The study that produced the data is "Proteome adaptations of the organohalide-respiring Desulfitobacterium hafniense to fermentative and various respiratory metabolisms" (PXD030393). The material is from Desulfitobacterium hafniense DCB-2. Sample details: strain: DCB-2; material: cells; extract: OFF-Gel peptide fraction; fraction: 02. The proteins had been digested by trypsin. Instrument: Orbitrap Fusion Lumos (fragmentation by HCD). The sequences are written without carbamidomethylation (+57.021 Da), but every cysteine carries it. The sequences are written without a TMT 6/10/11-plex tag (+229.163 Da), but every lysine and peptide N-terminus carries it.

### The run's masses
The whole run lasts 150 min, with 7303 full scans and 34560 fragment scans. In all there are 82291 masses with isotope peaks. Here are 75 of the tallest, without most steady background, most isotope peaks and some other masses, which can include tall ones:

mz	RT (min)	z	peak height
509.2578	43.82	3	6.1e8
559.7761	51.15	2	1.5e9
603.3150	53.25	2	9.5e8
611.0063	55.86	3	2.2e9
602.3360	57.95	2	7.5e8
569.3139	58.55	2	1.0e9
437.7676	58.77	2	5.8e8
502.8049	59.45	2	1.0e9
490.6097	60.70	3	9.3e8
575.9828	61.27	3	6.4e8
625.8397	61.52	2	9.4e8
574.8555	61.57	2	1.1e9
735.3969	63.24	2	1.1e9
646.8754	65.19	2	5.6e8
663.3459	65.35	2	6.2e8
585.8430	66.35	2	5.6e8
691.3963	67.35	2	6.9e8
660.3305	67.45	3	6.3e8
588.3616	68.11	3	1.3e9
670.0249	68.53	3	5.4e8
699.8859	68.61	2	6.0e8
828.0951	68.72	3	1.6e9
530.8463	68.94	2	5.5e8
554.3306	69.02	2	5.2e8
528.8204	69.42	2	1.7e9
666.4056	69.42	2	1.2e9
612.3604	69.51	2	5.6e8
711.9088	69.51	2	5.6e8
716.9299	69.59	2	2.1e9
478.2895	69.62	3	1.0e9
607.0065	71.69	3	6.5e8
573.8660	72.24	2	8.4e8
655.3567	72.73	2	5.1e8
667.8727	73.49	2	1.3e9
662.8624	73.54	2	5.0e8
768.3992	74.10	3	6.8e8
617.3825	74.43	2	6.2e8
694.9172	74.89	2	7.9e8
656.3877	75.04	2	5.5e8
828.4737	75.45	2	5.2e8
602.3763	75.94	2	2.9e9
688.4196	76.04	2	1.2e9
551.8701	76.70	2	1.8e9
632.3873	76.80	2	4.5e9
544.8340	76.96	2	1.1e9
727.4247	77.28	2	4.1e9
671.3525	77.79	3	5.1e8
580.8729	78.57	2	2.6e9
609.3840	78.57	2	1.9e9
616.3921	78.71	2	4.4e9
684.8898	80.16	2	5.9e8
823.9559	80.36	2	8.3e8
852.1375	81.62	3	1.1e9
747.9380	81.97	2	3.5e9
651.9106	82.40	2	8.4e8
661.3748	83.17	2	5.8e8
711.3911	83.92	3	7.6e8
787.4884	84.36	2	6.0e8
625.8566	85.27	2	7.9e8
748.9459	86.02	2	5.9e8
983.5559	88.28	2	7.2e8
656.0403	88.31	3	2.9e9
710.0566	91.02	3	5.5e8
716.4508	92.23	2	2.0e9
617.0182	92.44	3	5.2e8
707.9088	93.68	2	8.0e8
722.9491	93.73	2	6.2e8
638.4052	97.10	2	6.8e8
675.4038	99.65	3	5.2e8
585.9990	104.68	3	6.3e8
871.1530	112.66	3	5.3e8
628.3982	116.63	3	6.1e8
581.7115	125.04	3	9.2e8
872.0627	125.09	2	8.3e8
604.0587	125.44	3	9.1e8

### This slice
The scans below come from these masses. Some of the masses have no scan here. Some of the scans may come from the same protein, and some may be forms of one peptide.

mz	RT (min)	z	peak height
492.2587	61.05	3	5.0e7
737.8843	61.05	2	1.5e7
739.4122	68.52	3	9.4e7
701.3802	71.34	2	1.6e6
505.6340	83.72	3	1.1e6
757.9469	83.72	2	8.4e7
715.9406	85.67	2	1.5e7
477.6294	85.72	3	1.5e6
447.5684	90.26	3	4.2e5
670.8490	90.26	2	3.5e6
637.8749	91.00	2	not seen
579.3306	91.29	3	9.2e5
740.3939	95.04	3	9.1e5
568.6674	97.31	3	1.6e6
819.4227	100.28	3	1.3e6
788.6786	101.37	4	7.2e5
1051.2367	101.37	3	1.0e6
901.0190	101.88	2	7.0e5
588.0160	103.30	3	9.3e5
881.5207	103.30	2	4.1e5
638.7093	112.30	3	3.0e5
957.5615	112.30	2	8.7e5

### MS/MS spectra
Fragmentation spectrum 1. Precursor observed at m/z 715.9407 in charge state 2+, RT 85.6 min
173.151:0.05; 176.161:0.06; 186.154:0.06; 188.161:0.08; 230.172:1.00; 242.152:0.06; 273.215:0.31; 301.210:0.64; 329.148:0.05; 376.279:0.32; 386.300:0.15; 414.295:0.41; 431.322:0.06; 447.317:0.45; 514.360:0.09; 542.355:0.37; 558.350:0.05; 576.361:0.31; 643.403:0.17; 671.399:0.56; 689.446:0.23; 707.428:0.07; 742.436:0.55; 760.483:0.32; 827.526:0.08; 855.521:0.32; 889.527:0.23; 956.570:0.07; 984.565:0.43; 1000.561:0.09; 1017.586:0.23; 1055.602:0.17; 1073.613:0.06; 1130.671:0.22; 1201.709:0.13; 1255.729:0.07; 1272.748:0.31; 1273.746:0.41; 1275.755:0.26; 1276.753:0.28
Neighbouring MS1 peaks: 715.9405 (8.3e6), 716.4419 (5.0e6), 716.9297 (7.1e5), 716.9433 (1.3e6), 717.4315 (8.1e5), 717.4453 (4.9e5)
Possible sequences:
* ALQEALEAK (0.99)
Protein: Threonine--tRNA ligase (thrS, B8FZH0)
Peak labels:
- whole tag, 230.17
- LQ internal, 242.15
- a1, 273.22
- b1, 301.21
- QEA internal, 329.15
- y1, 376.28
- a2, 386.30
- b2, 414.30
- y2, 447.32
- a3, 514.36
- b3, 542.36
- y3-H2O, 558.35
- y3, 576.36
- a4, 643.40
- b4, 671.40
- y4, 689.45
- prec-NH3 2+, 707.43
- b5, 742.44
- y5, 760.48
- a6, 827.53
- b6, 855.52
- y6, 889.53
- a7, 956.57
- b7, 984.57
- y7-NH3, 1000.56
- y7, 1017.59
- b8, 1055.60
- y8, 1130.67

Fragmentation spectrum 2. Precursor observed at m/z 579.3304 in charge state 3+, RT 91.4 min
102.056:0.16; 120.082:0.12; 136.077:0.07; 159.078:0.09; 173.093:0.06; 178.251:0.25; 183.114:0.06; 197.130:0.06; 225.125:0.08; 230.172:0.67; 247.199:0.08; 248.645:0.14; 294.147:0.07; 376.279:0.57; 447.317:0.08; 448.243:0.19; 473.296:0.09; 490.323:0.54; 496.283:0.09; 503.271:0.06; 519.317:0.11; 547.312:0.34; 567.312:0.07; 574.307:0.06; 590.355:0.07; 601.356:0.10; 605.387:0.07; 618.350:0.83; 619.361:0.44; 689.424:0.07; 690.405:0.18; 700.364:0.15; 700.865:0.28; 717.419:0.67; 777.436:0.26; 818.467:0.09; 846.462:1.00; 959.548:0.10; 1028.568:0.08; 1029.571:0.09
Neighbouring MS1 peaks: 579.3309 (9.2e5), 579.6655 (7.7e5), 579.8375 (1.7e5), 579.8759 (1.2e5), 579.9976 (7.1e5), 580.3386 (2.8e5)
Possible sequences:
* W[+31.9898]VAVELSAENK (0.90)
Protein: dTDP-4-dehydrorhamnose 3,5-epimerase (Dhaf_4471, B8FVS1)
Peak labels:
- Imm-E, 102.06
- SA internal, 159.08
- whole tag, 230.17
- y1, 376.28
- b1, 448.24
- y2-NH3, 473.30
- y2, 490.32
- a2, 519.32
- b2, 547.31
- a3, 590.36
- y3-H2O, 601.36
- b3, 618.35
- y3, 619.36
- a4, 689.42
- y4, 690.41
- b4, 717.42
- y5, 777.44
- a5, 818.47
- b5, 846.46
- b6, 959.55
- b7-H2O, 1028.57
- b7-H2O isotope, 1029.57

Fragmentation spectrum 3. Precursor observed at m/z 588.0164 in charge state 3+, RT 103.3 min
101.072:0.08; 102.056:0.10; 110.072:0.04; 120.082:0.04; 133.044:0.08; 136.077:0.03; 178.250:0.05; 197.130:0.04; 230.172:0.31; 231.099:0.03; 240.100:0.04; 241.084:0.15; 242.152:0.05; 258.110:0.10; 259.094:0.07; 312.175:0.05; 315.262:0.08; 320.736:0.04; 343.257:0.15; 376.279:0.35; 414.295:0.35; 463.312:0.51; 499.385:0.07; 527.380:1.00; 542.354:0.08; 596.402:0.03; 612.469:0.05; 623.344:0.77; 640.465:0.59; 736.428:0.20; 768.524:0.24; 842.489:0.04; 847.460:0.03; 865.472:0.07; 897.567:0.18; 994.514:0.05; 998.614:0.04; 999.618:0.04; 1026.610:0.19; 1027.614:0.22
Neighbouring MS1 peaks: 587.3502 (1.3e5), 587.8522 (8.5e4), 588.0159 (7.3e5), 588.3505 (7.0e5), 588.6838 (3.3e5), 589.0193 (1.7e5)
Possible sequences:
* IALIQEEICSK (0.99)
Protein: Threonine--tRNA ligase (thrS, B8FZH0)
Peak labels:
- Imm-Q, 101.07
- Imm-E, 102.06
- Imm-C(cam), 133.04
- whole tag, 230.17
- EE-CO internal, 231.10
- QE-H2O internal, 240.10
- EE-H2O internal, 241.08
- IQ internal, 242.15
- QE internal, 258.11
- EE internal, 259.09
- y3 2+, 312.18
- a1, 315.26
- b1, 343.26
- y1, 376.28
- b2, 414.30
- y2, 463.31
- a3, 499.39
- b3, 527.38
- a4, 612.47
- y3, 623.34
- b4, 640.47
- y4, 736.43
- b5, 768.52
- y5-H2O, 847.46
- y5, 865.47
- b6, 897.57
- y6, 994.51
- a7, 998.61
- a7 isotope, 999.62
- b7, 1026.61
- b7 isotope, 1027.61

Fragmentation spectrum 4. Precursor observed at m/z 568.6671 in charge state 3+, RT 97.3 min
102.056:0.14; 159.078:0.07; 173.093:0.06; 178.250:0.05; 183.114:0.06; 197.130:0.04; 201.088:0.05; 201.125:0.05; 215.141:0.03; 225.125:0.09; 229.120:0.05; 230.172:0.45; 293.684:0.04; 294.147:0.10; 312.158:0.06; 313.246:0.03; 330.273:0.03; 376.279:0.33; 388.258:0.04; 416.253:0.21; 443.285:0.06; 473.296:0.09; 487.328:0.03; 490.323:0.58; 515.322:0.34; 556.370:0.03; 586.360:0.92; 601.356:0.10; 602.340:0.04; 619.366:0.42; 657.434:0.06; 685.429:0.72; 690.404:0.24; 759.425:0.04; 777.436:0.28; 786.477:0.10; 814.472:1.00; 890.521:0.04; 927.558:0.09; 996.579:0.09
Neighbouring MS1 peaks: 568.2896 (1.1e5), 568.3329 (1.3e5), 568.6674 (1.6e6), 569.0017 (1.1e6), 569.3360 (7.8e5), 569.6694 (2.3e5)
Relative to scan 2, the neutral mass is about 31.99 Da lighter. Shared peaks include scan 2's y1, y2, y3, y4 and y5. Moved by the same mass: scan 2's b1 to 416.25, b2 to 515.32, b3 to 586.36, b4 to 685.43, b5 to 814.47.
Possible sequences:
* WVAVELSAENK (0.99)
Protein: dTDP-4-dehydrorhamnose 3,5-epimerase (Dhaf_4471, B8FVS1)
Peak labels:
- Imm-E, 102.06
- SA internal, 159.08
- AE-CO internal, 173.09
- LS-H2O internal, 183.11
- AE internal, 201.09
- LS internal, 201.13
- VE internal, 229.12
- whole tag, 230.17
- y1, 376.28
- a1, 388.26
- b1, 416.25
- y2-NH3, 473.30
- a2, 487.33
- y2, 490.32
- b2, 515.32
- b3, 586.36
- y3-H2O, 601.36
- y3-NH3, 602.34
- y3, 619.37
- a4, 657.43
- b4, 685.43
- y4, 690.40
- y5-H2O, 759.43
- y5, 777.44
- a5, 786.48
- b5, 814.47
- y6, 890.52
- b6, 927.56
- b7-H2O, 996.58

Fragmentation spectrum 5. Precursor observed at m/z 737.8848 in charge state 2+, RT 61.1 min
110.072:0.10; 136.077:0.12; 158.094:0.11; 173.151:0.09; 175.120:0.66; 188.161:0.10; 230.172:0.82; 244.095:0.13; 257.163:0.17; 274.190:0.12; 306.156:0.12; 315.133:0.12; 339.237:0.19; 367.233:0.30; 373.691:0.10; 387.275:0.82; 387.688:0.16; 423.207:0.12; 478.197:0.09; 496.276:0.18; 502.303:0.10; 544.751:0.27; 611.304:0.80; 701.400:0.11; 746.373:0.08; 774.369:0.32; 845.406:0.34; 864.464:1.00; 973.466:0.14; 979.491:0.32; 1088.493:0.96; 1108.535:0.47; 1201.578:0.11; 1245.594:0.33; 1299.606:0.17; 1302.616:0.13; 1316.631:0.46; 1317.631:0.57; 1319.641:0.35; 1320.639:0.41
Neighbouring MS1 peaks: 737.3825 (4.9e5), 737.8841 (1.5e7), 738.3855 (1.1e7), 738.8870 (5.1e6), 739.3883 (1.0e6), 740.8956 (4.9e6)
Possible sequences:
* HEDYAQDIVR (0.99)
Protein: Threonine--tRNA ligase (thrS, B8FZH0)
Peak labels:
- Imm-H, 110.07
- Imm-Y, 136.08
- y1-NH3, 158.09
- y1, 175.12
- whole tag, 230.17
- QD internal, 244.10
- y2-NH3, 257.16
- y2, 274.19
- AQD internal, 315.13
- a1, 339.24
- b1, 367.23
- y3, 387.28
- b5 2+, 423.21
- DYAQ internal, 478.20
- b2, 496.28
- y4, 502.30
- b7 2+, 544.75
- b3, 611.30
- y6, 701.40
- a4, 746.37
- b4, 774.37
- b5, 845.41
- y7, 864.46
- b6, 973.47
- y8, 979.49
- b7, 1088.49
- y9, 1108.54
- b8, 1201.58

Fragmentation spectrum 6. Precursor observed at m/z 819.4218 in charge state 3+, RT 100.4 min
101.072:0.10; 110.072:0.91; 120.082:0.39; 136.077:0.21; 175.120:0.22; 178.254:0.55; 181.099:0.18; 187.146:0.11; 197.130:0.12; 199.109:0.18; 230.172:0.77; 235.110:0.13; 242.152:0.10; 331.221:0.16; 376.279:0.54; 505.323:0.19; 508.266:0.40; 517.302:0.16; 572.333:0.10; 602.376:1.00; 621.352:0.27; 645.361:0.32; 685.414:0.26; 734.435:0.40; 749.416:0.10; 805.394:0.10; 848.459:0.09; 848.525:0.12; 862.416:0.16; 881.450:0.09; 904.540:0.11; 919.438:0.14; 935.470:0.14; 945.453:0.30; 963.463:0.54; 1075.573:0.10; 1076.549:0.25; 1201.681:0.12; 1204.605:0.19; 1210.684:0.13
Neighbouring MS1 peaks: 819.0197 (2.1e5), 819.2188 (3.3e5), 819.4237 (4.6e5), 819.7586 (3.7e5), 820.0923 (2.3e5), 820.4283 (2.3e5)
Possible sequences:
* TWQCGTIQLDFQM[+15.9949]PEK (0.99)
Protein: Threonine--tRNA ligase (thrS, B8FZH0)
Peak labels:
- Imm-Q, 101.07
- Imm-F, 120.08
- whole tag, 230.17
- IQ internal, 242.15
- b1, 331.22
- y1, 376.28
- y2, 505.32
- b2, 517.30
- y3, 602.38
- b3, 645.36
- y4-CH4SO, 685.41
- y4, 749.42
- b4, 805.39
- b5, 862.42
- a6, 935.47
- b6-H2O, 945.45
- b6, 963.46
- y7-CH4SO, 1075.57
- b7, 1076.55
- b8, 1204.61

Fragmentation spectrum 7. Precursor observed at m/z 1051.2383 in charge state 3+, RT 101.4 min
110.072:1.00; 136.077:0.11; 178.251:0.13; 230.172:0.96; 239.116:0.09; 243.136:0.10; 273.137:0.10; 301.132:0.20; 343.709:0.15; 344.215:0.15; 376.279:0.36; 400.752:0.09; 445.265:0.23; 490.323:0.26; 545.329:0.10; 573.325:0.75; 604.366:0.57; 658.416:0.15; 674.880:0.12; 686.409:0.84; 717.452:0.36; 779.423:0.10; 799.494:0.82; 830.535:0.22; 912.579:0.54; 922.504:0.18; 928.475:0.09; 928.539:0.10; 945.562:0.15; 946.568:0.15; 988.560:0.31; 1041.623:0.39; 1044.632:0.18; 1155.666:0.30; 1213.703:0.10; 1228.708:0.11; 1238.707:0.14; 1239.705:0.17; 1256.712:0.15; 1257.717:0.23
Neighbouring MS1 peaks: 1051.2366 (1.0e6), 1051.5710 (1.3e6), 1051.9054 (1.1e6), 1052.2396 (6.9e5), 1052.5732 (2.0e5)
Possible sequences:
* NTQILLENTHYTDTAYVDIINNK (0.99)
Protein: Uncharacterized protein (Dhaf_2093, B8FRZ1)
Peak labels:
- Imm-H, 110.07
- Imm-Y, 136.08
- whole tag, 230.17
- TH internal, 239.12
- LE internal, 243.14
- HY-CO internal, 273.14
- HY internal, 301.13
- b1, 344.22
- y1, 376.28
- b2, 445.27
- y2, 490.32
- a3, 545.33
- b3, 573.33
- y3, 604.37
- a4, 658.42
- b4, 686.41
- y4, 717.45
- b5, 799.49
- y5, 830.54
- b6, 912.58
- b14-H2O 2+, 928.48
- y6-NH3, 928.54
- y6, 945.56
- y6 isotope, 946.57
- b7, 1041.62
- y7, 1044.63
- b8, 1155.67
- b9-H2O, 1238.71
- b9-H2O isotope, 1239.71
- b9, 1256.71
- b9 isotope, 1257.72

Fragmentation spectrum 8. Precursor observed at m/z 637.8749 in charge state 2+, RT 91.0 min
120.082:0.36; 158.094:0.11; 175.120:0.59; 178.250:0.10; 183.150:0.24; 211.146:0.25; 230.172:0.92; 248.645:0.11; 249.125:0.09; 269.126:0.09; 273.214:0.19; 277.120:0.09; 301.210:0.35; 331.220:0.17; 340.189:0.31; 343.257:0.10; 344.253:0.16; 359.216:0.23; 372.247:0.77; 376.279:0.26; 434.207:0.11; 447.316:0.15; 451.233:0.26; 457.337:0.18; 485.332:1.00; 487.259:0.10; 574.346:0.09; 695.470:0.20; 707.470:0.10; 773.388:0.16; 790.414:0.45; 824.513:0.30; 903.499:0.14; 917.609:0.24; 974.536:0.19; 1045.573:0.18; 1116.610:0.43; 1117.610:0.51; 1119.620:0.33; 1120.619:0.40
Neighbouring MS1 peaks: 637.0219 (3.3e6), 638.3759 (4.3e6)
Possible sequences:
* AAIPLQ[+0.9840]FER (0.99)
Protein: Flotillin-like protein FloA (floA, B8FYJ9)
Peak labels:
- Imm-F, 120.08
- y1-NH3, 158.09
- y1, 175.12
- IP-CO internal, 183.15
- IP internal, 211.15
- whole tag, 230.17
- Q[+0.9840]F-CO internal, 249.13
- a1, 273.21
- Q[+0.9840]F internal, 277.12
- b1, 301.21
- PLQ[+0.9840] internal, 340.19
- a2, 344.25
- b2, 372.25
- y3-NH3, 434.21
- y3, 451.23
- a3, 457.34
- b3, 485.33
- PLQ[+0.9840]F internal, 487.26
- b5, 695.47
- y6-NH3, 773.39
- y6, 790.41
- b6, 824.51
- y7, 903.50
- y8, 974.54

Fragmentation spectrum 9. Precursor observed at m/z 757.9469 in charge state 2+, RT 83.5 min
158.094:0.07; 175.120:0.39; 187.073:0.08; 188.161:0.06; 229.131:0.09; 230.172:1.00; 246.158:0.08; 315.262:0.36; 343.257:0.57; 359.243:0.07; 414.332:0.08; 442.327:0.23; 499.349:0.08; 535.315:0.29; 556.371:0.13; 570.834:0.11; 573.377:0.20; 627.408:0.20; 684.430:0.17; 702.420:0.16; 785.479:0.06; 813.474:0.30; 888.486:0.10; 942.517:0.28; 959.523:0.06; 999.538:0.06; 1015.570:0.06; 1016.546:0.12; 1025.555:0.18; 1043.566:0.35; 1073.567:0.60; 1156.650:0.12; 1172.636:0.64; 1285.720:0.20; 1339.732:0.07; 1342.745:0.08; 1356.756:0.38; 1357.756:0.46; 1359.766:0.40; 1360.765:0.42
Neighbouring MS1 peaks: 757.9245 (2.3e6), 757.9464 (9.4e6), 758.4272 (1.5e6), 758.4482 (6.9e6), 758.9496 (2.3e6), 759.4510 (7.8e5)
Possible sequences:
* LVGGAGEETIIAR (0.99)
Protein: Flotillin-like protein FloA (floA, B8FYJ9)
Peak labels:
- y1-NH3, 158.09
- y1, 175.12
- GE internal, 187.07
- y2-NH3, 229.13
- whole tag, 230.17
- y2, 246.16
- a1, 315.26
- b1, 343.26
- y3, 359.24
- a2, 414.33
- b2, 442.33
- b3, 499.35
- b4, 556.37
- y5, 573.38
- b5, 627.41
- b6, 684.43
- y6, 702.42
- a7, 785.48
- b7, 813.47
- y8, 888.49
- b8, 942.52
- y9, 959.52
- a9, 1015.57
- y10, 1016.55
- b9-H2O, 1025.56
- b9, 1043.57
- y11, 1073.57
- b10, 1156.65
- y12, 1172.64

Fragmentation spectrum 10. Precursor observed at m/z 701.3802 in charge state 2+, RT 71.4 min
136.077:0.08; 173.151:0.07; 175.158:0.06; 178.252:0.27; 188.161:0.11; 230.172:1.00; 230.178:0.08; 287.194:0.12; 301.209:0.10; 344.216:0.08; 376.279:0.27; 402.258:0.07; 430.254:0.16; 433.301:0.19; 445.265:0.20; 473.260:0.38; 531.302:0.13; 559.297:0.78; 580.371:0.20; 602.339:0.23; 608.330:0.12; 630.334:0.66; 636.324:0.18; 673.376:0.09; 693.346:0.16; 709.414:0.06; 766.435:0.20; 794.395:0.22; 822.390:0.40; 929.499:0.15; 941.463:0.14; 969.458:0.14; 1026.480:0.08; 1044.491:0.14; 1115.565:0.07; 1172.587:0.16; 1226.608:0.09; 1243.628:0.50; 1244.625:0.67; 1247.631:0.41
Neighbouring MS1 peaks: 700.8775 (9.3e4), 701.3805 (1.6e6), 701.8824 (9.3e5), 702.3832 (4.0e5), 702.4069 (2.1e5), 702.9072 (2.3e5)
Possible sequences:
* GGEYGEFGK (0.99)
Protein: NADH dehydrogenase (Quinone) (Dhaf_4285, B8FUM0)
Peak labels:
- Imm-Y, 136.08
- whole tag, 230.17
- b1, 287.19
- b2, 344.22
- y1, 376.28
- y2, 433.30
- a3, 445.27
- b3, 473.26
- y3, 580.37
- a4, 608.33
- b4, 636.32
- b5, 693.35
- y4, 709.41
- y5, 766.44
- a6, 794.40
- b6, 822.39
- y6, 929.50
- a7, 941.46
- b7, 969.46
- b8, 1026.48
- y8, 1115.57

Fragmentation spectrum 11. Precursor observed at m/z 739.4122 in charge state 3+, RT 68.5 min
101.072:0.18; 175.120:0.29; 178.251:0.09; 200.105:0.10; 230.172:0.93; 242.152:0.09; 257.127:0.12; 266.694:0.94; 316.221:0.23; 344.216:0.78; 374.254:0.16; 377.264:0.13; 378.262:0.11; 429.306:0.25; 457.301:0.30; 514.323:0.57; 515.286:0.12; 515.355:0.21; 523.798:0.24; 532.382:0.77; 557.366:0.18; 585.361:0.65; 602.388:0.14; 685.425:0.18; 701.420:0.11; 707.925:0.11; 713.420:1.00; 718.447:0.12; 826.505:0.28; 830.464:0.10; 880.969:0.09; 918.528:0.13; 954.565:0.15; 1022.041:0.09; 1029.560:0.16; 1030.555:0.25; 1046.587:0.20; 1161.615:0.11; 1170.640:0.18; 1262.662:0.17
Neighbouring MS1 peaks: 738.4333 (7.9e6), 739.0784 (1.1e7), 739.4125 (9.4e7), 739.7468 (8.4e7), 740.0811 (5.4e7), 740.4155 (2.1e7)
Possible sequences:
* NIGAQLQTDQAEADKR (0.99)
Protein: Flotillin-like protein FloA (floA, B8FYJ9)
Peak labels:
- Imm-Q, 101.07
- y1, 175.12
- AQ internal, 200.11
- whole tag, 230.17
- QL internal, 242.15
- GAQ internal, 257.13
- y2 2+, 266.69
- a1, 316.22
- b1, 344.22
- a2, 429.31
- b2, 457.30
- b3, 514.32
- y7-NH3 2+, 515.29
- y2-NH3, 515.36
- y7 2+, 523.80
- y2, 532.38
- a4, 557.37
- b4, 585.36
- a5, 685.43
- y4-NH3, 701.42
- b5, 713.42
- y4, 718.45
- b6, 826.51
- y5-NH3, 830.46
- y6, 918.53
- b7, 954.57
- y7-NH3, 1029.56
- y7, 1046.59
- y8, 1161.62
- b9, 1170.64
- y9, 1262.66

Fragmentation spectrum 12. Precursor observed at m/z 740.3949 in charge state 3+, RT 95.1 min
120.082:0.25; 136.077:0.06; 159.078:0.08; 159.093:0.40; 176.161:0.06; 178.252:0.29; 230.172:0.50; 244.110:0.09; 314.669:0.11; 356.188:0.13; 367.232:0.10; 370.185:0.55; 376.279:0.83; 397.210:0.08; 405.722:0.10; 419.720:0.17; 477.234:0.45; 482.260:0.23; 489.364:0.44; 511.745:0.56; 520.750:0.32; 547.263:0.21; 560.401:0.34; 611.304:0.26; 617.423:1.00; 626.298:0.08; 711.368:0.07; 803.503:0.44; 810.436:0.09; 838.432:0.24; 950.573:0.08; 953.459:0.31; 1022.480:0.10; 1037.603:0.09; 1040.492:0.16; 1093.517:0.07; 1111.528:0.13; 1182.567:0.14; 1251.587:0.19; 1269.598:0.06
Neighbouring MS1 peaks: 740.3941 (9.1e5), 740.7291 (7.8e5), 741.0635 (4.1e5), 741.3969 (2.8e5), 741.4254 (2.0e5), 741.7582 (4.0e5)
Possible sequences:
* HDEQVDSAASFWGAIK (0.99)
Protein: Integral membrane protein TerC (Dhaf_3292, B8G2G0)
Peak labels:
- Imm-F, 120.08
- SA internal, 159.08
- Imm-W, 159.09
- whole tag, 230.17
- WG internal, 244.11
- b1, 367.23
- b4 2+, 370.19
- y1, 376.28
- b5 2+, 419.72
- b6 2+, 477.23
- b2, 482.26
- y2, 489.36
- b7-H2O 2+, 511.75
- b7 2+, 520.75
- b8-H2O 2+, 547.26
- y3, 560.40
- b3, 611.30
- y4, 617.42
- b10-H2O 2+, 626.30
- y5, 803.50
- a5, 810.44
- b5, 838.43
- y6, 950.57
- b6, 953.46
- b7-H2O, 1022.48
- y7, 1037.60
- b7, 1040.49
- b8-H2O, 1093.52
- b8, 1111.53
- b9, 1182.57
- b10-H2O, 1251.59
- b10, 1269.60

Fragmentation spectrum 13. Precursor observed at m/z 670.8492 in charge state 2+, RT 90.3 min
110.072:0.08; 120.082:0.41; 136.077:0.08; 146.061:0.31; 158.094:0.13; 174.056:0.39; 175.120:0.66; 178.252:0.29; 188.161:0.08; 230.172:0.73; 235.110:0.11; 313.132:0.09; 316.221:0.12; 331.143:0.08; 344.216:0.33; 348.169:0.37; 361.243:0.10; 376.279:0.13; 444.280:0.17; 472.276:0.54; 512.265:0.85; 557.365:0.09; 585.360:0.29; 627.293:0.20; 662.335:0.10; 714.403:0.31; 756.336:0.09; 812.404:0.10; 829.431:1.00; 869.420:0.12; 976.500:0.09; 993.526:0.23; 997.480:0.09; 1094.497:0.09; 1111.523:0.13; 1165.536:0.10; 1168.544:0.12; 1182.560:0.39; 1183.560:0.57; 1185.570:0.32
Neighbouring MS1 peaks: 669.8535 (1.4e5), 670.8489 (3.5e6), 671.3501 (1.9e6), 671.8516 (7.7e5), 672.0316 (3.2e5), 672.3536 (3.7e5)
Possible sequences:
* NQLEDFW[+3.9949]R (0.90)
Protein: Threonine--tRNA ligase (thrS, B8FZH0)
Peak labels:
- Imm-F, 120.08
- y1-NH3, 158.09
- y1, 175.12
- whole tag, 230.17
- a1, 316.22
- b1, 344.22
- y2-NH3, 348.17
- a2, 444.28
- b2, 472.28
- y3, 512.27
- a3, 557.37
- b3, 585.36
- y4, 627.29
- prec-NH3 2+, 662.34
- b4, 714.40
- y5, 756.34
- b5-NH3, 812.40
- b5, 829.43
- y6, 869.42
- b6, 976.50
- y7, 997.48

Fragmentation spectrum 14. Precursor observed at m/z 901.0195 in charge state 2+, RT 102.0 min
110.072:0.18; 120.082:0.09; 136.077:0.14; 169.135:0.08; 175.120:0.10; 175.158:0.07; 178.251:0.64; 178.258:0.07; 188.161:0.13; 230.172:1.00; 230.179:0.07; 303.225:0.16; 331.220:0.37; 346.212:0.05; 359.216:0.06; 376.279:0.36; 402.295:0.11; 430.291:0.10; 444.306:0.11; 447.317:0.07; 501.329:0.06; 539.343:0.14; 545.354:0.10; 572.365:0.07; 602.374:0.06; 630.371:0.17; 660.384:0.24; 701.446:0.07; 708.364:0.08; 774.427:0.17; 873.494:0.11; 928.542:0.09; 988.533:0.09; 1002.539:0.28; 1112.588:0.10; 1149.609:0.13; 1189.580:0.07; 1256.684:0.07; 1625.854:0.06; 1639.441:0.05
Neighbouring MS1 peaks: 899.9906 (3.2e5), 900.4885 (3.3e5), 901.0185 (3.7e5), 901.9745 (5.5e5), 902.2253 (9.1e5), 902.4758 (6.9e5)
Possible sequences:
* TLTDNVEFLYK (0.99)
Protein: dTDP-4-dehydrorhamnose 3,5-epimerase (Dhaf_4471, B8FVS1)
Peak labels:
- Imm-F, 120.08
- Imm-Y, 136.08
- whole tag, 230.17
- a1, 303.23
- b1, 331.22
- y1, 376.28
- b2, 444.31
- y2, 539.34
- b3, 545.35
- b4, 660.38
- b5, 774.43
- b6, 873.49
- y5, 928.54
- b7, 1002.54
- b8, 1149.61
- y8, 1256.68

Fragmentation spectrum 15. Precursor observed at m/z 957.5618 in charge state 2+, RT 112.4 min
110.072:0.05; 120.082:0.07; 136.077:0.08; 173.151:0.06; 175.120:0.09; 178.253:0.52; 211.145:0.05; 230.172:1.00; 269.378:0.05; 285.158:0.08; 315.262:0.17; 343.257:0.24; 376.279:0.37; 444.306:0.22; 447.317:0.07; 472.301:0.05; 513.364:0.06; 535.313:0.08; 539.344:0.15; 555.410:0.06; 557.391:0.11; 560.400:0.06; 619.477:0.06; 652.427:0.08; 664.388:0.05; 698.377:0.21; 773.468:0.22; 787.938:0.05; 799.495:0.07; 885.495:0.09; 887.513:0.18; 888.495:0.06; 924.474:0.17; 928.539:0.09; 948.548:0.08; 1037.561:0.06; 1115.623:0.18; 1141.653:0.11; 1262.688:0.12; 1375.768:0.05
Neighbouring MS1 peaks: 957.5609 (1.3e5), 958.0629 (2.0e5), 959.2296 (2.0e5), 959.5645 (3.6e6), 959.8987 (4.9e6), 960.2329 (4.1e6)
Relative to scan 14, the neutral mass is about 113.08 Da heavier. Shared peaks include scan 14's y1, y2 and y5. Shifted by that mass: scan 14's b1 to 444.31 (b2 here), b2 to 557.39 (b3 here), b4 to 773.47 (b5 here), b5 to 887.51 (b6 here), b7 to 1115.62 (b8 here).
Possible sequences:
* LTLTDNVEFLYK (0.99)
Protein: dTDP-4-dehydrorhamnose 3,5-epimerase (Dhaf_4471, B8FVS1)
Peak labels:
- Imm-F, 120.08
- Imm-Y, 136.08
- whole tag, 230.17
- a1, 315.26
- b1, 343.26
- y1, 376.28
- b2, 444.31
- y2, 539.34
- b3, 557.39
- y3, 652.43
- b5, 773.47
- y4, 799.50
- b6, 887.51
- y5, 928.54
- prec-H2O 2+, 948.55
- b8, 1115.62
- y7, 1141.65
- b9, 1262.69
- b10, 1375.77

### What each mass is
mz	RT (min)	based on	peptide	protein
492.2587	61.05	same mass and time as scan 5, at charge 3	HEDYAQDIVR	thrS
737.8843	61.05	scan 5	HEDYAQDIVR	thrS
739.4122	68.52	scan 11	NIGAQLQTDQAEADKR	floA
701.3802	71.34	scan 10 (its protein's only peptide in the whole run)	GGEYGEFGK	NADH dehydrogenase (Quinone) (B8FUM0) (rests on one peptide)
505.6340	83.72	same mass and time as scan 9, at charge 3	LVGGAGEETIIAR	floA
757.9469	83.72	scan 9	LVGGAGEETIIAR	floA
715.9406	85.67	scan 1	ALQEALEAK	thrS
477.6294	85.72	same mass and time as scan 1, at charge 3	ALQEALEAK	thrS
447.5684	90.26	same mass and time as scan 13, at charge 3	NQLEDFW[+3.9949]R	thrS
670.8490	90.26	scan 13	NQLEDFW[+3.9949]R	thrS
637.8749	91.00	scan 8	AAIPLQ[+0.9840]FER	floA
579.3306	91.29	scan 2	W[+31.9898]VAVELSAENK	dTDP-4-dehydrorhamnose 3,5-epimerase (B8FVS1)
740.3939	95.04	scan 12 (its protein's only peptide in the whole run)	HDEQVDSAASFWGAIK	Integral membrane protein TerC (B8G2G0) (rests on one peptide)
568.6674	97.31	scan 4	WVAVELSAENK	dTDP-4-dehydrorhamnose 3,5-epimerase (B8FVS1)
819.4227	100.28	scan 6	TWQCGTIQLDFQM[+15.9949]PEK	thrS
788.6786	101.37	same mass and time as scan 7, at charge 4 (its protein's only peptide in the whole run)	NTQILLENTHYTDTAYVDIINNK	Uncharacterized protein (B8FRZ1) (rests on one peptide)
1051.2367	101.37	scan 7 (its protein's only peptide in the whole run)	NTQILLENTHYTDTAYVDIINNK	Uncharacterized protein (B8FRZ1) (rests on one peptide)
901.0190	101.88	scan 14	TLTDNVEFLYK	dTDP-4-dehydrorhamnose 3,5-epimerase (B8FVS1)
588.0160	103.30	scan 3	IALIQEEICSK	thrS
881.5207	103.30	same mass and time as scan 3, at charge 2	IALIQEEICSK	thrS
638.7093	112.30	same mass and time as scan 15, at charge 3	LTLTDNVEFLYK	dTDP-4-dehydrorhamnose 3,5-epimerase (B8FVS1)
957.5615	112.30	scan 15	LTLTDNVEFLYK	dTDP-4-dehydrorhamnose 3,5-epimerase (B8FVS1)

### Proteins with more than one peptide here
- Scans 1, 3, 5, 6 and 13: 5 peptides of Threonine--tRNA ligase (thrS, B8FZH0). These scans cover residues 275-282, 439-447, 476-491, 550-559 and 625-635 of its 639 residues.
- Scans 2, 4, 14 and 15: 3 peptides of dTDP-4-dehydrorhamnose 3,5-epimerase (Dhaf_4471, B8FVS1). These scans cover residues 98-108 and 122-133 of its 186 residues.
- Scans 8, 9 and 11: 3 peptides of Flotillin-like protein FloA (floA, B8FYJ9). These scans cover residues 103-111, 165-177 and 232-247 of its 333 residues.